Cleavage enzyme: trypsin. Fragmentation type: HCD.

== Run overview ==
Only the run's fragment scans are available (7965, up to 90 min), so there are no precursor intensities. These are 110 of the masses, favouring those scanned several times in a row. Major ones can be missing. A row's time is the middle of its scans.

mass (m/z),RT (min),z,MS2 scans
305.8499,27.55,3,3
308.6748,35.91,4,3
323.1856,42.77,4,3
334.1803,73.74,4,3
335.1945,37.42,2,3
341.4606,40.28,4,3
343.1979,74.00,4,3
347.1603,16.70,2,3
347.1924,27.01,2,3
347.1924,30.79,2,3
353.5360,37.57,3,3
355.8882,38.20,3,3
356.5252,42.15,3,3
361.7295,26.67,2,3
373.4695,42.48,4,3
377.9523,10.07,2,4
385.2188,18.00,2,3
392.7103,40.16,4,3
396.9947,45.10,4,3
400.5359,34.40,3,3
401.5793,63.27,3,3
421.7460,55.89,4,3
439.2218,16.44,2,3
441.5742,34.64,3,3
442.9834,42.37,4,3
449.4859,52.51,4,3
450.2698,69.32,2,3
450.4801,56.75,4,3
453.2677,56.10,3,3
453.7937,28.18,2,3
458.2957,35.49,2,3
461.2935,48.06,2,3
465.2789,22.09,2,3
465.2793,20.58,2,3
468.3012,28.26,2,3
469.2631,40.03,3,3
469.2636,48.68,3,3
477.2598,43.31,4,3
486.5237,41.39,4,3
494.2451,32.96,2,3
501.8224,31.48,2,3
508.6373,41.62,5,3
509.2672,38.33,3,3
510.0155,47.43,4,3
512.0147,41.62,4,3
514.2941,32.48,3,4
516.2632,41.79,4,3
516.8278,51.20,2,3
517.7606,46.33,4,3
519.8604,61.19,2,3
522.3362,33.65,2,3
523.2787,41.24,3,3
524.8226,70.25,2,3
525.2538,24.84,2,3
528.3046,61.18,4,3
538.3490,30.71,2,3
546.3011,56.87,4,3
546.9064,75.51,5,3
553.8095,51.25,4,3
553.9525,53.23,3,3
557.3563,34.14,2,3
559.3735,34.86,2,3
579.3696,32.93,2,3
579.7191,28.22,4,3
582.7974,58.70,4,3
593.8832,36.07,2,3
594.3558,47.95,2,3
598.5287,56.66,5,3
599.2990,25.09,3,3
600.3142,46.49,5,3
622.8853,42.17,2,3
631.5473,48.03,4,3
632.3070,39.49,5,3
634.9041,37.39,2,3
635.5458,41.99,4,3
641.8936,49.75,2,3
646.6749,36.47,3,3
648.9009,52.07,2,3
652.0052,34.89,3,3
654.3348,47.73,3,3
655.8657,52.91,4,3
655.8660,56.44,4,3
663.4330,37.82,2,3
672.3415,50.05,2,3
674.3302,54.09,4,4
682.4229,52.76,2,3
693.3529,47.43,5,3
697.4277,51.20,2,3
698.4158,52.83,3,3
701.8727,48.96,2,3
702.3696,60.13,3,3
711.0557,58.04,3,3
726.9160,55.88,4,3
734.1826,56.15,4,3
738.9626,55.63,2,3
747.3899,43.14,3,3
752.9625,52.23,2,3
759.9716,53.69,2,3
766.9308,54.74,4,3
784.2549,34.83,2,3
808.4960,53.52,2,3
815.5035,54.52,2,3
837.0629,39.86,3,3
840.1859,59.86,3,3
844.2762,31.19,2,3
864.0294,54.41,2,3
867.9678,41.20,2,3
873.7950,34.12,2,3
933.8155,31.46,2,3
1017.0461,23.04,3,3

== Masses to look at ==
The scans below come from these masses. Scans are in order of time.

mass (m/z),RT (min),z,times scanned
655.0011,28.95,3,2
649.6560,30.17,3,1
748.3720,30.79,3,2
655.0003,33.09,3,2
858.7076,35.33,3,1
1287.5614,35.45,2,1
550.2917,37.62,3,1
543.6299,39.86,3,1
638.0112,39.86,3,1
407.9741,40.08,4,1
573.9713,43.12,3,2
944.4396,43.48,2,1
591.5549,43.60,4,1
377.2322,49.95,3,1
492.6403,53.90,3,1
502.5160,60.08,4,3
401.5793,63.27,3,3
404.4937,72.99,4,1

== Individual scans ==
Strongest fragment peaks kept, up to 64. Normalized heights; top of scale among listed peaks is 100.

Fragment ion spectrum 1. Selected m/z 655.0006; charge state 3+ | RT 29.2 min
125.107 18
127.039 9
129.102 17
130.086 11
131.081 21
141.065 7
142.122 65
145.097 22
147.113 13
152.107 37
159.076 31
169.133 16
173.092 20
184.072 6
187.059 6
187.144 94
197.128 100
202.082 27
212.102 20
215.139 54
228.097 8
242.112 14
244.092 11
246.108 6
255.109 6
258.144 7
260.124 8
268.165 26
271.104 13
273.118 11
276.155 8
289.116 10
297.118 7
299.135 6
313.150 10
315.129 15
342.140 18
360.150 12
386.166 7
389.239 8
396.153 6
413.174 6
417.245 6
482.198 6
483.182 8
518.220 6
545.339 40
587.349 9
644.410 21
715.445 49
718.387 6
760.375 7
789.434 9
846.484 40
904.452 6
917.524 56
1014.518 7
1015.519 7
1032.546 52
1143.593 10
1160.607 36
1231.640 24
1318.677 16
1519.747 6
What each peak is:
y1-H2O	129.10
y1-NH3	130.09
AS-CO internal	131.08
AS-H2O internal	141.07
TA-CO internal	145.10
y1	147.11
AS internal	159.08
TA internal	173.09
SN-H2O internal	184.07
a2	187.14
b2-H2O	197.13
SN internal	202.08
b2	215.14
SAS-H2O internal	228.10
TAS-H2O internal	242.11
QD internal	244.09
SAS internal	246.11
ASN-H2O internal	255.11
y2-H2O	258.14
TAS internal	260.12
b3-H2O	268.17
SNS-H2O internal	271.10
ASN internal	273.12
y2	276.16
SNS internal	289.12
AQD internal	315.13
SASN internal	360.15
AQDA internal	386.17
y3	389.24
y4	545.34
y5	644.41
y6	715.45
y14++	760.38
y7	846.48
y8	917.52
y9-NH3	1015.52
y9	1032.55
y10-NH3	1143.59
y10	1160.61
y11	1231.64
y12	1318.68
y14	1519.75
Shortlist:
1. LTASASNSAQDAMAVRIEK (prob. 99%)

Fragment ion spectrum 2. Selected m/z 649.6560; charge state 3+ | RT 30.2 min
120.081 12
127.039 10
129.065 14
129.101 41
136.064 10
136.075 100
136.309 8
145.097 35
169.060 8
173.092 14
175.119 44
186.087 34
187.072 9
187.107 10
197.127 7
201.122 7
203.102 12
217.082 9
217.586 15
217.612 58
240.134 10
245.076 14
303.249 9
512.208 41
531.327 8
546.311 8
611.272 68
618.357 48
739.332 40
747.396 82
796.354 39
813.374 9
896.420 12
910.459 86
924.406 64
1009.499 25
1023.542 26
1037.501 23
What each peak is:
imm. Y	136.08
y1	175.12
QG internal	186.09
SV internal	187.11
ES internal	217.08
DE internal	245.08
b4	512.21
y4	531.33
b5	611.27
y5	618.36
b6	739.33
y6	747.40
b7	796.35
a8	896.42
y7	910.46
b8	924.41
a9	1009.50
y8	1023.54
b9	1037.50
Shortlist:
1. [Gln->pyro-Glu]-QRDEVQGQLYESVEKR (prob. 99%)

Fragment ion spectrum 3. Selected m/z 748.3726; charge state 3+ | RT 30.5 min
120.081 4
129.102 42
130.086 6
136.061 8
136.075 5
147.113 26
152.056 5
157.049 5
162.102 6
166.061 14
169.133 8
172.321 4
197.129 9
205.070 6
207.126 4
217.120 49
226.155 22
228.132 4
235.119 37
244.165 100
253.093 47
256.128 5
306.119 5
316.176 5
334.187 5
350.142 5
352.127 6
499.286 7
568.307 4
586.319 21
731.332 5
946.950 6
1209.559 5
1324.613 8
What each peak is:
y1-H2O	129.10
y1-NH3	130.09
y1	147.11
a2	169.13
b2	197.13
y2-H2O	226.16
y2	244.17
PGT internal	256.13
b3-H2O	316.18
b3	334.19
y5	499.29
y6-H2O	568.31
y6	586.32
y19-NH3++	946.95
Shortlist:
1. VPHDASETARPINGPDSPGTPK (prob. 90%)

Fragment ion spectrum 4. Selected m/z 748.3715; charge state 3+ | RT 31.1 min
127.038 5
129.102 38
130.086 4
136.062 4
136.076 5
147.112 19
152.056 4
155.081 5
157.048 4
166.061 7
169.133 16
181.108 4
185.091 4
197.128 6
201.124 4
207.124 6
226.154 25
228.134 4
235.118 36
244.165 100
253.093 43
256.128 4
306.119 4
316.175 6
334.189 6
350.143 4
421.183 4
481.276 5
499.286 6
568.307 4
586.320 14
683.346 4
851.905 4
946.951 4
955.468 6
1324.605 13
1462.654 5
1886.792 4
Same precursor as scan 3. The peaks in common include scan 3's b2, b3, y1, y2, y5 and y6.
What each peak is:
y1-H2O	129.10
y1-NH3	130.09
y1	147.11
GP internal	155.08
a2	169.13
SP internal	185.09
b2	197.13
PH-CO internal	207.12
y2-H2O	226.15
IN internal	228.13
PH internal	235.12
y2	244.17
HD internal	253.09
PGT internal	256.13
b3-H2O	316.18
b3	334.19
PHD internal	350.14
PHDA internal	421.18
y5-H2O	481.28
y5	499.29
y6-H2O	568.31
y6	586.32
y7-H2O	683.35
y19-NH3++	946.95
y19++	955.47
Shortlist:
1. VPHDASETARPINGPDSPGTPK (prob. 90%)

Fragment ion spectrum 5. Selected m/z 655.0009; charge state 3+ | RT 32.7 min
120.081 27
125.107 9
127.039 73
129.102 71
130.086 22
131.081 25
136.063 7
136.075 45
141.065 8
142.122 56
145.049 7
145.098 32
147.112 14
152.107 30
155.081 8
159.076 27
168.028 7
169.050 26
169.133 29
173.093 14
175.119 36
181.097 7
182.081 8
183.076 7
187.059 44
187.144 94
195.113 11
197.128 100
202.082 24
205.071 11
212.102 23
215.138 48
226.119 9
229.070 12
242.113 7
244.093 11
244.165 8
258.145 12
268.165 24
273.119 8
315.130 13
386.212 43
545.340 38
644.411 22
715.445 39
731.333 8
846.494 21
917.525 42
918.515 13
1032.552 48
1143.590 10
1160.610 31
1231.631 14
Same precursor as scan 1, but 3 min later. Shared peaks include that scan's y4, y5, y6, y7, y8, y9, y10 and y11.
What each peak is:
y1-H2O	129.10
y1-NH3	130.09
AS-CO internal	131.08
AS-H2O internal	141.07
TA-CO internal	145.10
y1	147.11
TA-H2O internal	155.08
AS internal	159.08
TA internal	173.09
a2	187.14
b2-H2O	197.13
SN internal	202.08
b2	215.14
QD internal	244.09
y2-H2O	258.15
b3-H2O	268.17
ASN internal	273.12
AQD internal	315.13
y4	545.34
y5	644.41
y6	715.45
y7	846.49
y8	917.53
y9	1032.55
y10-NH3	1143.59
y10	1160.61
y11	1231.63
Shortlist:
1. LTASASNSAQDAMAVRIEK (prob. 99%)

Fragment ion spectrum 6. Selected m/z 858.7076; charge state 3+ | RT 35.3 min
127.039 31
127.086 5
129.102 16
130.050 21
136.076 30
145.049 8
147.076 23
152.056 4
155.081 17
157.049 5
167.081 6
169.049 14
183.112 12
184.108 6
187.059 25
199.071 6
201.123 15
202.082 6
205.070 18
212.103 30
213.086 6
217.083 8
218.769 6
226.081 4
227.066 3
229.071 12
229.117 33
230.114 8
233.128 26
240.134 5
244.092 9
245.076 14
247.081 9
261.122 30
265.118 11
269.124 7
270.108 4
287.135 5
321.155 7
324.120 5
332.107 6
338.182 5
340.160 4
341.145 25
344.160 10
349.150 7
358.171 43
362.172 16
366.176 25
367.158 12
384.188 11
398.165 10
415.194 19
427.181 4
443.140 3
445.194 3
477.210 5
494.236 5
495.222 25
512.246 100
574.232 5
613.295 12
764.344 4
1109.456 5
What each peak is:
PG-CO internal	127.09
y1-NH3	130.05
imm. Y	136.08
y1	147.08
PG internal	155.08
NP-CO internal	184.11
ES-H2O internal	199.07
a2	201.12
SN internal	202.08
NP internal	212.10
ES internal	217.08
DE-H2O internal	227.07
b2	229.12
y2-NH3	244.09
DE internal	245.08
y2	261.12
YT internal	265.12
GPN internal	269.12
DES internal	332.11
y3-H2O	340.16
y3-NH3	341.15
PYT-H2O internal	344.16
y3	358.17
PYT internal	362.17
PGPN internal	366.18
y4-NH3	398.17
y4	415.19
b4-H2O	427.18
b4	445.19
y5-NH3	495.22
y5	512.25
b5	574.23
y6	613.30
b9	1109.46
Shortlist:
1. LDESEYDEKVEYSNPYTPGPNQ (prob. 90%)

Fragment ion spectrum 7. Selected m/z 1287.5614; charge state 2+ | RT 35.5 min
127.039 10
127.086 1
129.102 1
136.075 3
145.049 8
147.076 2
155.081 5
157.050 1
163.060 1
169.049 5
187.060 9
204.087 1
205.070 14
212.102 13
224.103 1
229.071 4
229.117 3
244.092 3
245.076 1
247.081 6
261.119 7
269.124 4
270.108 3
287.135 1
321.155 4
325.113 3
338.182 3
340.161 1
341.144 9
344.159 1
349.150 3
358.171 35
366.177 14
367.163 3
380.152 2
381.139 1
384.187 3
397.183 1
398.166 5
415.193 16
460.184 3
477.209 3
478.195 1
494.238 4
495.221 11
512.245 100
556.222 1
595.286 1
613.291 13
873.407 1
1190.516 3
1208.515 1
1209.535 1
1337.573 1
The same neutral mass as scan 6, in a different charge state and at about the same time. Shared peaks include that scan's b2, y1, y2, y3, y4, y5 and y6.
What each peak is:
PG-CO internal	127.09
imm. Y	136.08
y1	147.08
PG internal	155.08
NP internal	212.10
b2	229.12
y2-NH3	244.09
DE internal	245.08
y2	261.12
GPN internal	269.12
y3-H2O	340.16
y3-NH3	341.14
y3	358.17
PGPN internal	366.18
y4-H2O	397.18
y4-NH3	398.17
y4	415.19
y5-NH3	495.22
y5	512.25
b5-H2O	556.22
y6-H2O	595.29
y6	613.29
y8	873.41
b10-H2O	1190.52
b11	1337.57
Shortlist:
1. LDESEYDEKVEYSNPYTPGPNQ (prob. 90%)

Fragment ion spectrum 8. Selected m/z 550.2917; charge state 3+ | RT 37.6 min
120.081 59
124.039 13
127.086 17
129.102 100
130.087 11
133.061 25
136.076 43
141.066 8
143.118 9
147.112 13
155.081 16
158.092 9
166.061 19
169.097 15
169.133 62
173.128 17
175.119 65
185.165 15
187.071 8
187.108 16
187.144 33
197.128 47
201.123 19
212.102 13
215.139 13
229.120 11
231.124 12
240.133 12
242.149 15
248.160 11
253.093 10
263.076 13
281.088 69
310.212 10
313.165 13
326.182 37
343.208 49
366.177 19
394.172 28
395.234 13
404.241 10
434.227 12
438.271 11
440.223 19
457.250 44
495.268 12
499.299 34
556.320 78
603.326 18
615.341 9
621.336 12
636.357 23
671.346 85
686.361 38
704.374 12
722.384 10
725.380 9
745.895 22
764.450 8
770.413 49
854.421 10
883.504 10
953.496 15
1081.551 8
What each peak is: -
Shortlist: unassigned
A peptide near this m/z would explain some peaks: SGLPVIQVEYKGETK, 3+, precursor 549.97. Ions: y1 147.11, y2 248.16, y4 434.23, y6 725.38, y7 854.42, y8 953.50, y9 1081.55

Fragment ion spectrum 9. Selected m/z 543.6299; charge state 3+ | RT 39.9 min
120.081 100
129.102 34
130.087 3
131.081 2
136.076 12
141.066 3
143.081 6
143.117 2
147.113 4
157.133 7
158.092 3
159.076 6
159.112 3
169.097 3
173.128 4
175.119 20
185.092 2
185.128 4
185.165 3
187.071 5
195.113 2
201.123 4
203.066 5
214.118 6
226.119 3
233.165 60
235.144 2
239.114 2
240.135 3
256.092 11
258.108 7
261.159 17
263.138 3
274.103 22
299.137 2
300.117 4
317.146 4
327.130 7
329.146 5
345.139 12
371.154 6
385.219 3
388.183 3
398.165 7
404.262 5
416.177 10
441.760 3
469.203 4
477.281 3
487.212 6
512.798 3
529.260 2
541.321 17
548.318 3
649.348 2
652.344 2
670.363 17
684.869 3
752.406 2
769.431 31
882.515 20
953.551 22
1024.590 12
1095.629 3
What each peak is:
imm. F	120.08
AS-CO internal	131.08
AS-H2O internal	141.07
AA internal	143.08
LA-CO internal	157.13
y1-NH3	158.09
AS internal	159.08
y1	175.12
LA internal	185.13
DA internal	187.07
SD internal	203.07
AAA internal	214.12
a2	233.17
HT internal	239.11
ASD-H2O internal	256.09
DAA internal	258.11
b2	261.16
ASD internal	274.10
DAAA internal	329.15
ASDA internal	345.14
y6++	385.22
y3	404.26
y7++	441.76
y8++	477.28
y9++	512.80
y4	541.32
y10++	548.32
y12++	649.35
y5	670.36
y13++	684.87
y6-NH3	752.41
y6	769.43
y7	882.52
y8	953.55
y9	1024.59
y10	1095.63
Shortlist:
1. FLASDAAAIVEHTKR (prob. 99%)

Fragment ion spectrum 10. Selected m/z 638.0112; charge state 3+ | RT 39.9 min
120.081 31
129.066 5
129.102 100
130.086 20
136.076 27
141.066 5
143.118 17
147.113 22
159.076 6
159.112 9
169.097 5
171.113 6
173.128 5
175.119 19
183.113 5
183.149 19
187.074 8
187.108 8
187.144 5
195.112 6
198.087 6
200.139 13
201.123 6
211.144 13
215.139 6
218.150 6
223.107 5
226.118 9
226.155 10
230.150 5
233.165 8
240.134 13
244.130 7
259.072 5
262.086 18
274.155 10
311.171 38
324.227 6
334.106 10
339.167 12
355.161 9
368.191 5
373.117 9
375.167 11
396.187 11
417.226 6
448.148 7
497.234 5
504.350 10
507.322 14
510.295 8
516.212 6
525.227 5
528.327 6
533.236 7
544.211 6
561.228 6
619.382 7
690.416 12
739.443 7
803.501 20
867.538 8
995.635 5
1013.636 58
What each peak is:
y1-H2O	129.10
y1-NH3	130.09
a2	141.07
y1	147.11
a3	198.09
a4	311.17
IPI internal	324.23
GEM[Oxidation] internal	334.11
b4	339.17
a5	368.19
M[Oxidation]NI internal	375.17
b5	396.19
GEM[Oxidation]N internal	448.15
a6	497.23
y4	504.35
y9++	507.32
PILAD internal	510.30
b6	525.23
y5	619.38
y6	690.42
y7	803.50
y9	1013.64
Shortlist:
1. [Gln->pyro-Glu]-QGGLGEM[Oxidation]NIPILADKTKK (prob. 99%)

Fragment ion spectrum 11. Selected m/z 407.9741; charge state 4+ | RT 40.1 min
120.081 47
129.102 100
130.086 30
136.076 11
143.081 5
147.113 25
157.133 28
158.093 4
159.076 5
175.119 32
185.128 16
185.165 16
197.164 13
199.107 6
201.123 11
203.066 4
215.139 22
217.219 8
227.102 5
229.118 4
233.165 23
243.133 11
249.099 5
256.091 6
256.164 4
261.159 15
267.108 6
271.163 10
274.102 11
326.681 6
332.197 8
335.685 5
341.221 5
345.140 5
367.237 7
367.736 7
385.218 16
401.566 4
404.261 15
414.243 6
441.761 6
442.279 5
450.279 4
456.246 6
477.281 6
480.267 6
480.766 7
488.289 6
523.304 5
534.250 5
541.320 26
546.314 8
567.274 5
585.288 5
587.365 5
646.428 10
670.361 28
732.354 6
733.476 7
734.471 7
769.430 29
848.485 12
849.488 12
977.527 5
Same neutral mass as scan 9, at another charge and at about the same time. Recurring here: scan 9's y1, y3, y4, y5, y6, y6++, y7++ and y8++.
What each peak is:
imm. F	120.08
y1-NH3	158.09
y1	175.12
a2	233.17
ASD-H2O internal	256.09
AAI internal	256.16
b2	261.16
y4++	271.16
ASD internal	274.10
y5-H2O++	326.68
b3	332.20
y5++	335.69
ASDA internal	345.14
y6++	385.22
y3	404.26
y7++	441.76
y8++	477.28
y4-H2O	523.30
b5	534.25
y4	541.32
y5	670.36
y6	769.43
Shortlist:
1. FLASDAAAIVEHTKR (prob. 99%)

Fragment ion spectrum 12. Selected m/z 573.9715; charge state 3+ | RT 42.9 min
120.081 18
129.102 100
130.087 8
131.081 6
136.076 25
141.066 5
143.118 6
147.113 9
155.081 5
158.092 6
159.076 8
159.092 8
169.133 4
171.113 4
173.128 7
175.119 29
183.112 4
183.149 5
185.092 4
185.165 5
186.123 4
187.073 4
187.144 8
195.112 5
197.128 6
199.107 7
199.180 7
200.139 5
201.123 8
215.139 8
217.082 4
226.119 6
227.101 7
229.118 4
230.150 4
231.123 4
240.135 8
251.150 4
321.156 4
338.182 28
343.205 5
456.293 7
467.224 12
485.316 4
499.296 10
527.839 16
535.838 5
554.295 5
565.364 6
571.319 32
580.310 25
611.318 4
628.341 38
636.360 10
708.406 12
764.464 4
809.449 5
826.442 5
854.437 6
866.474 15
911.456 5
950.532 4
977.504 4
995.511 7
What each peak is:
b2-NH3++	120.08
GT-CO internal	131.08
imm. Y	136.08
GT-H2O internal	141.07
GP internal	155.08
y1-NH3	158.09
GT internal	159.08
SI-CO internal	173.13
y1	175.12
SI-H2O internal	183.11
EG internal	187.07
PE-CO internal	199.11
SI internal	201.12
PE internal	227.10
ID internal	229.12
TK internal	230.15
y2-NH3	321.16
y2	338.18
b3	343.21
b4	456.29
y3	467.22
b5-NH3	554.30
b5	571.32
y4	580.31
b6-NH3	611.32
b6	628.34
y5	708.41
y6	809.45
a8	826.44
b8	854.44
y7	866.47
b9	911.46
y8-H2O	977.50
y8	995.51
Shortlist:
1. RVSIDGPEGTKIEYR (prob. 99%)

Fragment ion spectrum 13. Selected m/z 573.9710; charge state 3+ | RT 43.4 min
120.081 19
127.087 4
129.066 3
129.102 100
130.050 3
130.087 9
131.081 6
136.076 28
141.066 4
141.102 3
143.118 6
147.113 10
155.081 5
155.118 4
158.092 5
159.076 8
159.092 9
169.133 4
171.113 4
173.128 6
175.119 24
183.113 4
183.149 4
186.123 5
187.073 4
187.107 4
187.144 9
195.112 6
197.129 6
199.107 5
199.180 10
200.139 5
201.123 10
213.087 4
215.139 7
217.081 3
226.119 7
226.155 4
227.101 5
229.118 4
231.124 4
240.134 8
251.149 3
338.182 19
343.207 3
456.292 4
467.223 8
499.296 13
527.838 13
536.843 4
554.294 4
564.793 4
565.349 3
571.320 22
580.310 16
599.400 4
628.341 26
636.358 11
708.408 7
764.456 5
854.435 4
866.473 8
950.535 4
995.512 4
The same precursor as scan 12. Recurring here: scan 12's b8, y1, y2, y3, y4, y5, y7 and y8.
What each peak is:
b2-NH3++	120.08
imm. Y	136.08
y1-NH3	158.09
y1	175.12
y2	338.18
b3	343.21
b4	456.29
y3	467.22
b5-NH3	554.29
b5	571.32
y4	580.31
b6	628.34
y5	708.41
b8	854.44
y7	866.47
y8	995.51
Shortlist:
1. RVSIDGPEGTKIEYR (prob. 99%)

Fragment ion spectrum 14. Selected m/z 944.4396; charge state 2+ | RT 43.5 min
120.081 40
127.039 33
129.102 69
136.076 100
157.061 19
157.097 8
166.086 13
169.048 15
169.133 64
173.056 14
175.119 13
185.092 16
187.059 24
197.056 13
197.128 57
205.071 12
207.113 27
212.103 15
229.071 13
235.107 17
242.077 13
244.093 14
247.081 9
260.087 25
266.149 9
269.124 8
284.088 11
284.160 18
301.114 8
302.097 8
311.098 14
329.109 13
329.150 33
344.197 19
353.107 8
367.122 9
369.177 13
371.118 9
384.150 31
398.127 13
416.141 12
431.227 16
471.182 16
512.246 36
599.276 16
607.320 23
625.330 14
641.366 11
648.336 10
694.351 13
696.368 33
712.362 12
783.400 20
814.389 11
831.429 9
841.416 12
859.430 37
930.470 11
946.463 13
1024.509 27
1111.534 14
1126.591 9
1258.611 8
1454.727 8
What each peak is: -
Shortlist: no reliable match

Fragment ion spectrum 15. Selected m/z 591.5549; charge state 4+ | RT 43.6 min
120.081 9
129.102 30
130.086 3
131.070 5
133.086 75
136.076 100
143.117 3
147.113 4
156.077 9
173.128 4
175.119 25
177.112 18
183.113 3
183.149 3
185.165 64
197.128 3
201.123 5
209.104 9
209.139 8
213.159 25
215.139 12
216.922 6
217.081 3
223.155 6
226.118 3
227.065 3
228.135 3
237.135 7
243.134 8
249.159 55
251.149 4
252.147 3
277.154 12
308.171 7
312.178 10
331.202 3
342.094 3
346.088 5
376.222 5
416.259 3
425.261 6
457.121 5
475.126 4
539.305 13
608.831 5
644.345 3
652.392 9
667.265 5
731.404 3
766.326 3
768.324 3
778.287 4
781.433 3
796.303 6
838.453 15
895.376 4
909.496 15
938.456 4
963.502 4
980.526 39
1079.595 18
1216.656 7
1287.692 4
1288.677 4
What each peak is:
imm. Y	136.08
y1	175.12
a2	185.17
AH internal	209.10
HV-CO internal	209.14
b2	213.16
LE-CO internal	215.14
IH-CO internal	223.16
LN internal	228.14
HV internal	237.14
LE internal	243.13
IY-CO internal	249.16
IH internal	251.15
IY internal	277.15
AHV internal	308.17
y2	312.18
DDD internal	346.09
b3	376.22
y3	425.26
y4	539.31
y11++	608.83
y12++	644.35
y5	652.39
y6	781.43
y7	838.45
y8	909.50
y9-NH3	963.50
y9	980.53
y10	1079.60
y11	1216.66
y12	1287.69
Shortlist:
1. VIYLEDDDIAHVAAGELNIHR (prob. 99%)

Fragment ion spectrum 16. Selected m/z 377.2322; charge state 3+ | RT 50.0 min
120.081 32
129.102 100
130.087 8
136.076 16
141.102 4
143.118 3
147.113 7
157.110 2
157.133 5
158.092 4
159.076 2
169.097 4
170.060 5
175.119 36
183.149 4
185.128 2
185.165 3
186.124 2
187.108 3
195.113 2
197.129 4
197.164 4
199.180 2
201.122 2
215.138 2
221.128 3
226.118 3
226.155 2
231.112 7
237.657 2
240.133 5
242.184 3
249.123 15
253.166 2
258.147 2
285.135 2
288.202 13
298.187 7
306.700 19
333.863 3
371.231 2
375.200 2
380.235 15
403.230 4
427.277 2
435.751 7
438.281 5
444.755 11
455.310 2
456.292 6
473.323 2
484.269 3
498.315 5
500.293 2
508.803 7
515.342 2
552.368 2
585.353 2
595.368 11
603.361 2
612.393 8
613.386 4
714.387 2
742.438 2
What each peak is:
imm. F	120.08
y1-NH3	158.09
y1	175.12
b2	242.18
y5-NH3++	298.19
y5++	306.70
b3	371.23
y6++	380.24
y3-NH3	427.28
y7-H2O++	435.75
PALR internal	438.28
y7++	444.76
y4-NH3	498.32
y8++	508.80
y4	515.34
y5-NH3	595.37
y5	612.39
y6-NH3	742.44
Shortlist:
1. LKEFPALRR (prob. 99%)

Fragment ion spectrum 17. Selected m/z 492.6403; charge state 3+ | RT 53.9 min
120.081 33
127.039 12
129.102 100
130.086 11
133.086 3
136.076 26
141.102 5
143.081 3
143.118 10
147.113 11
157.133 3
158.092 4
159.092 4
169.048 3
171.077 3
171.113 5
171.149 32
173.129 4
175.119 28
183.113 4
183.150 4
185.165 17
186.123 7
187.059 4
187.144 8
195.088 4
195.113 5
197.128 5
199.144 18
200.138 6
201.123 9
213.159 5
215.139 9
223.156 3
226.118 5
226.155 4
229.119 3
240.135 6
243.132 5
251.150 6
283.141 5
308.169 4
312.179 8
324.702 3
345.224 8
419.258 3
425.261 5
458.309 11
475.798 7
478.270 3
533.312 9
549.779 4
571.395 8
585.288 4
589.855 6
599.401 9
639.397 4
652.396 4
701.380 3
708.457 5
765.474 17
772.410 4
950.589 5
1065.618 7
What each peak is: -
Shortlist: unassigned

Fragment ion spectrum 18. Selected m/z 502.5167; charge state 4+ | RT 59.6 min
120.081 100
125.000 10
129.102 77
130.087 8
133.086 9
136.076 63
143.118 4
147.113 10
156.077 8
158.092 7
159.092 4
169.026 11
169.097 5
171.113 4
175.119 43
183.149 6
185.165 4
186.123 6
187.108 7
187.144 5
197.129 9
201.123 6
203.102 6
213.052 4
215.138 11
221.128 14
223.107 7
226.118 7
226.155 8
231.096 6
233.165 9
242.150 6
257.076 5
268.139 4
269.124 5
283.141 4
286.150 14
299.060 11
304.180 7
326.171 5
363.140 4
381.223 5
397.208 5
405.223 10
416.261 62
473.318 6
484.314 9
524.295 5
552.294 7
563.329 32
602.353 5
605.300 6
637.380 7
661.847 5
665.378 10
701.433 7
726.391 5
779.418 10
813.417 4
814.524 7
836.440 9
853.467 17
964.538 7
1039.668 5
What each peak is:
imm. F	120.08
imm. Y	136.08
y1-NH3	158.09
y1	175.12
GK internal	186.12
TE-CO internal	203.10
a2	221.13
TE internal	231.10
LQ internal	242.15
b4-NH3++	268.14
y2-NH3	286.15
b3	405.22
y3	416.26
b9-H2O++	524.30
b4	552.29
y4	563.33
a5	637.38
b5	665.38
y5	726.39
b6	779.42
y6	813.42
b7	836.44
b8	964.54
Shortlist:
1. TFRFINGKTESYFLQR (prob. 99%)

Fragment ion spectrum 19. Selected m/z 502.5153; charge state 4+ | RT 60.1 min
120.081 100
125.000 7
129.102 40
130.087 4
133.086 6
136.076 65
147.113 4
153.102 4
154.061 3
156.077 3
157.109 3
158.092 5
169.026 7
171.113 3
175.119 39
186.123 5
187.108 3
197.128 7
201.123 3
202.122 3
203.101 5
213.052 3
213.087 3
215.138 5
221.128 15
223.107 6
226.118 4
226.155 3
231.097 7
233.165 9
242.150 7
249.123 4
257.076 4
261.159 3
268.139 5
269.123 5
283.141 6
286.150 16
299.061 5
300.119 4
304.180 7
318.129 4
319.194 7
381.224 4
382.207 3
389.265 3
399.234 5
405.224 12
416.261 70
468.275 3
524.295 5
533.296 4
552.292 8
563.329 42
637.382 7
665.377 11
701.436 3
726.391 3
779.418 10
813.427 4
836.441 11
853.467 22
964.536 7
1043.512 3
Same precursor as scan 18. Recurring here: that scan's b6, b7, b8, y1, y3, y4, y5 and y6.
What each peak is:
imm. F	120.08
imm. Y	136.08
y1-H2O	157.11
y1-NH3	158.09
y1	175.12
GK internal	186.12
TE-CO internal	203.10
TE-H2O internal	213.09
a2	221.13
TE internal	231.10
FI-CO internal	233.17
LQ internal	242.15
b2	249.12
FI internal	261.16
b4-NH3++	268.14
y2-NH3	286.15
TES-H2O internal	300.12
TES internal	318.13
y3-NH3	399.23
b3	405.22
y3	416.26
b9-H2O++	524.30
b9++	533.30
b4	552.29
y4	563.33
a5	637.38
b5	665.38
y5	726.39
b6	779.42
y6	813.43
b7	836.44
b8	964.54
y8	1043.51
Shortlist:
1. TFRFINGKTESYFLQR (prob. 99%)

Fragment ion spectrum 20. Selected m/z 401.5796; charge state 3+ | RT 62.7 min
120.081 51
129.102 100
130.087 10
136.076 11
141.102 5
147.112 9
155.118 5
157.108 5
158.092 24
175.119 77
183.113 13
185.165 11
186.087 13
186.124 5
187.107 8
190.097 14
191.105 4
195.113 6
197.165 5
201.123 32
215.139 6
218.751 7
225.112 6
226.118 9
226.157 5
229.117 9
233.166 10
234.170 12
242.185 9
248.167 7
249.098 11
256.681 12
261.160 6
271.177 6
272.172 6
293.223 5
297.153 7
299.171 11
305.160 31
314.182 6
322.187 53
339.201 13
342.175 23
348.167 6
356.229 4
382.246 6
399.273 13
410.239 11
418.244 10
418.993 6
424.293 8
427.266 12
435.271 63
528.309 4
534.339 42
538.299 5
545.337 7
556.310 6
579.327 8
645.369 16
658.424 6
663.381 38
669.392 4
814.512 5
What each peak is:
imm. F	120.08
y1-H2O	157.11
y1-NH3	158.09
y1	175.12
NA internal	186.09
EV-CO internal	201.12
EV internal	229.12
LF-CO internal	233.17
b2	242.19
LF internal	261.16
NAI internal	299.17
y2-NH3	305.16
KNA internal	314.18
y2	322.19
b3-NH3	339.20
b3	356.23
a4	399.27
b4-NH3	410.24
y3-NH3	418.24
b4	427.27
y3	435.27
y4	534.34
y5-H2O	645.37
y5	663.38
b6	669.39
Shortlist:
1. IKNAIEVLFR (prob. 98%)

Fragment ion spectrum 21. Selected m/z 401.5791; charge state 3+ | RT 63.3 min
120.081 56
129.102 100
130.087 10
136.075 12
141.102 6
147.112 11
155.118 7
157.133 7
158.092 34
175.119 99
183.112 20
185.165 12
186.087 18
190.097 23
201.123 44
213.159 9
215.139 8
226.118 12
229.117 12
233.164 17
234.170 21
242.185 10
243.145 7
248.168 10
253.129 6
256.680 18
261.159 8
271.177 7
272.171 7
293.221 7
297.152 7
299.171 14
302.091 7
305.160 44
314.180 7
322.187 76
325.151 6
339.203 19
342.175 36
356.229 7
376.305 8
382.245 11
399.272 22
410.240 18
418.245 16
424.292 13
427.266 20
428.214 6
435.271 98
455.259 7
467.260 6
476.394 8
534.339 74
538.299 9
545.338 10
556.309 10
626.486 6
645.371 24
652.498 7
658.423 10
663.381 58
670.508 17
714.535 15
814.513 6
Same precursor as scan 20. Shared peaks include that scan's b2, b3, b4, y1, y2, y3, y4 and y5.
What each peak is:
imm. F	120.08
y1-NH3	158.09
y1	175.12
VL-CO internal	185.17
NA internal	186.09
EV-CO internal	201.12
VL internal	213.16
EV internal	229.12
LF-CO internal	233.16
b2	242.19
KN internal	243.15
LF internal	261.16
NAI internal	299.17
y2-NH3	305.16
KNA internal	314.18
y2	322.19
b3-NH3	339.20
b3	356.23
a4	399.27
b4-NH3	410.24
y3-NH3	418.25
b4	427.27
NAIE internal	428.21
y3	435.27
y4	534.34
y5-H2O	645.37
y5	663.38
Shortlist:
1. IKNAIEVLFR (prob. 98%)

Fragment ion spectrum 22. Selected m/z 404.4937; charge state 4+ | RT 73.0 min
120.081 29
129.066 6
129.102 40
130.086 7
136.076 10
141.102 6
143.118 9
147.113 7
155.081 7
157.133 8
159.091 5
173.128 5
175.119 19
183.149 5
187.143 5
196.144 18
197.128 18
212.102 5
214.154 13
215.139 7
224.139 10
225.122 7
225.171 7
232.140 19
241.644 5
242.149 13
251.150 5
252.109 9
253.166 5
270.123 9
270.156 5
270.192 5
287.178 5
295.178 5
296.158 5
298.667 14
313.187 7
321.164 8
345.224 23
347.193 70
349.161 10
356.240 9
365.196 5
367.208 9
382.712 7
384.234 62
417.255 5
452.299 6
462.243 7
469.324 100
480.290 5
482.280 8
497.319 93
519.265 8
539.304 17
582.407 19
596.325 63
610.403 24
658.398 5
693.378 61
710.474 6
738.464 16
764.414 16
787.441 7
What each peak is:
PG internal	155.08
y1	175.12
PGG internal	212.10
LQ-CO internal	214.15
y2	232.14
y4++	241.64
LQ internal	242.15
HL internal	251.15
GGH internal	252.11
b2-NH3	253.17
y5++	270.16
b2	270.19
y6++	298.67
QLA internal	313.19
y3	345.22
y7++	347.19
PGGH internal	349.16
a3	356.24
GGHL internal	365.20
b3-NH3	367.21
y8++	382.71
b3	384.23
PGGHL internal	462.24
a4	469.32
b4-NH3	480.29
y4	482.28
b4	497.32
PGGHLG internal	519.27
y5	539.30
a5	582.41
y6	596.33
b5	610.40
y7	693.38
b6	738.46
y8	764.41
Shortlist:
1. RLNLLQLAPGGHLGR (prob. 99%)

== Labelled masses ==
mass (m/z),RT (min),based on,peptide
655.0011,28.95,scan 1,LTASASNSAQDAMAVRIEK
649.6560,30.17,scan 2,[Gln->pyro-Glu]-QRDEVQGQLYESVEKR
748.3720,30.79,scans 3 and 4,VPHDASETARPINGPDSPGTPK
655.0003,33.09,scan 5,LTASASNSAQDAMAVRIEK
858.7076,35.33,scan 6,LDESEYDEKVEYSNPYTPGPNQ
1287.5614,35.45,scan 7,LDESEYDEKVEYSNPYTPGPNQ
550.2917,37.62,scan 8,not assigned
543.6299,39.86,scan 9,FLASDAAAIVEHTKR
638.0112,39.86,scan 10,[Gln->pyro-Glu]-QGGLGEM[Oxidation]NIPILADKTKK
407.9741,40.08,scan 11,FLASDAAAIVEHTKR
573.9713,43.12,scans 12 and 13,RVSIDGPEGTKIEYR
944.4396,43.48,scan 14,not assigned
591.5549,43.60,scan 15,VIYLEDDDIAHVAAGELNIHR
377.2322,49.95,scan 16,LKEFPALRR
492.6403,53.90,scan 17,not assigned
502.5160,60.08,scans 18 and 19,TFRFINGKTESYFLQR
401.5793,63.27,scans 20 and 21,IKNAIEVLFR
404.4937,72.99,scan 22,RLNLLQLAPGGHLGR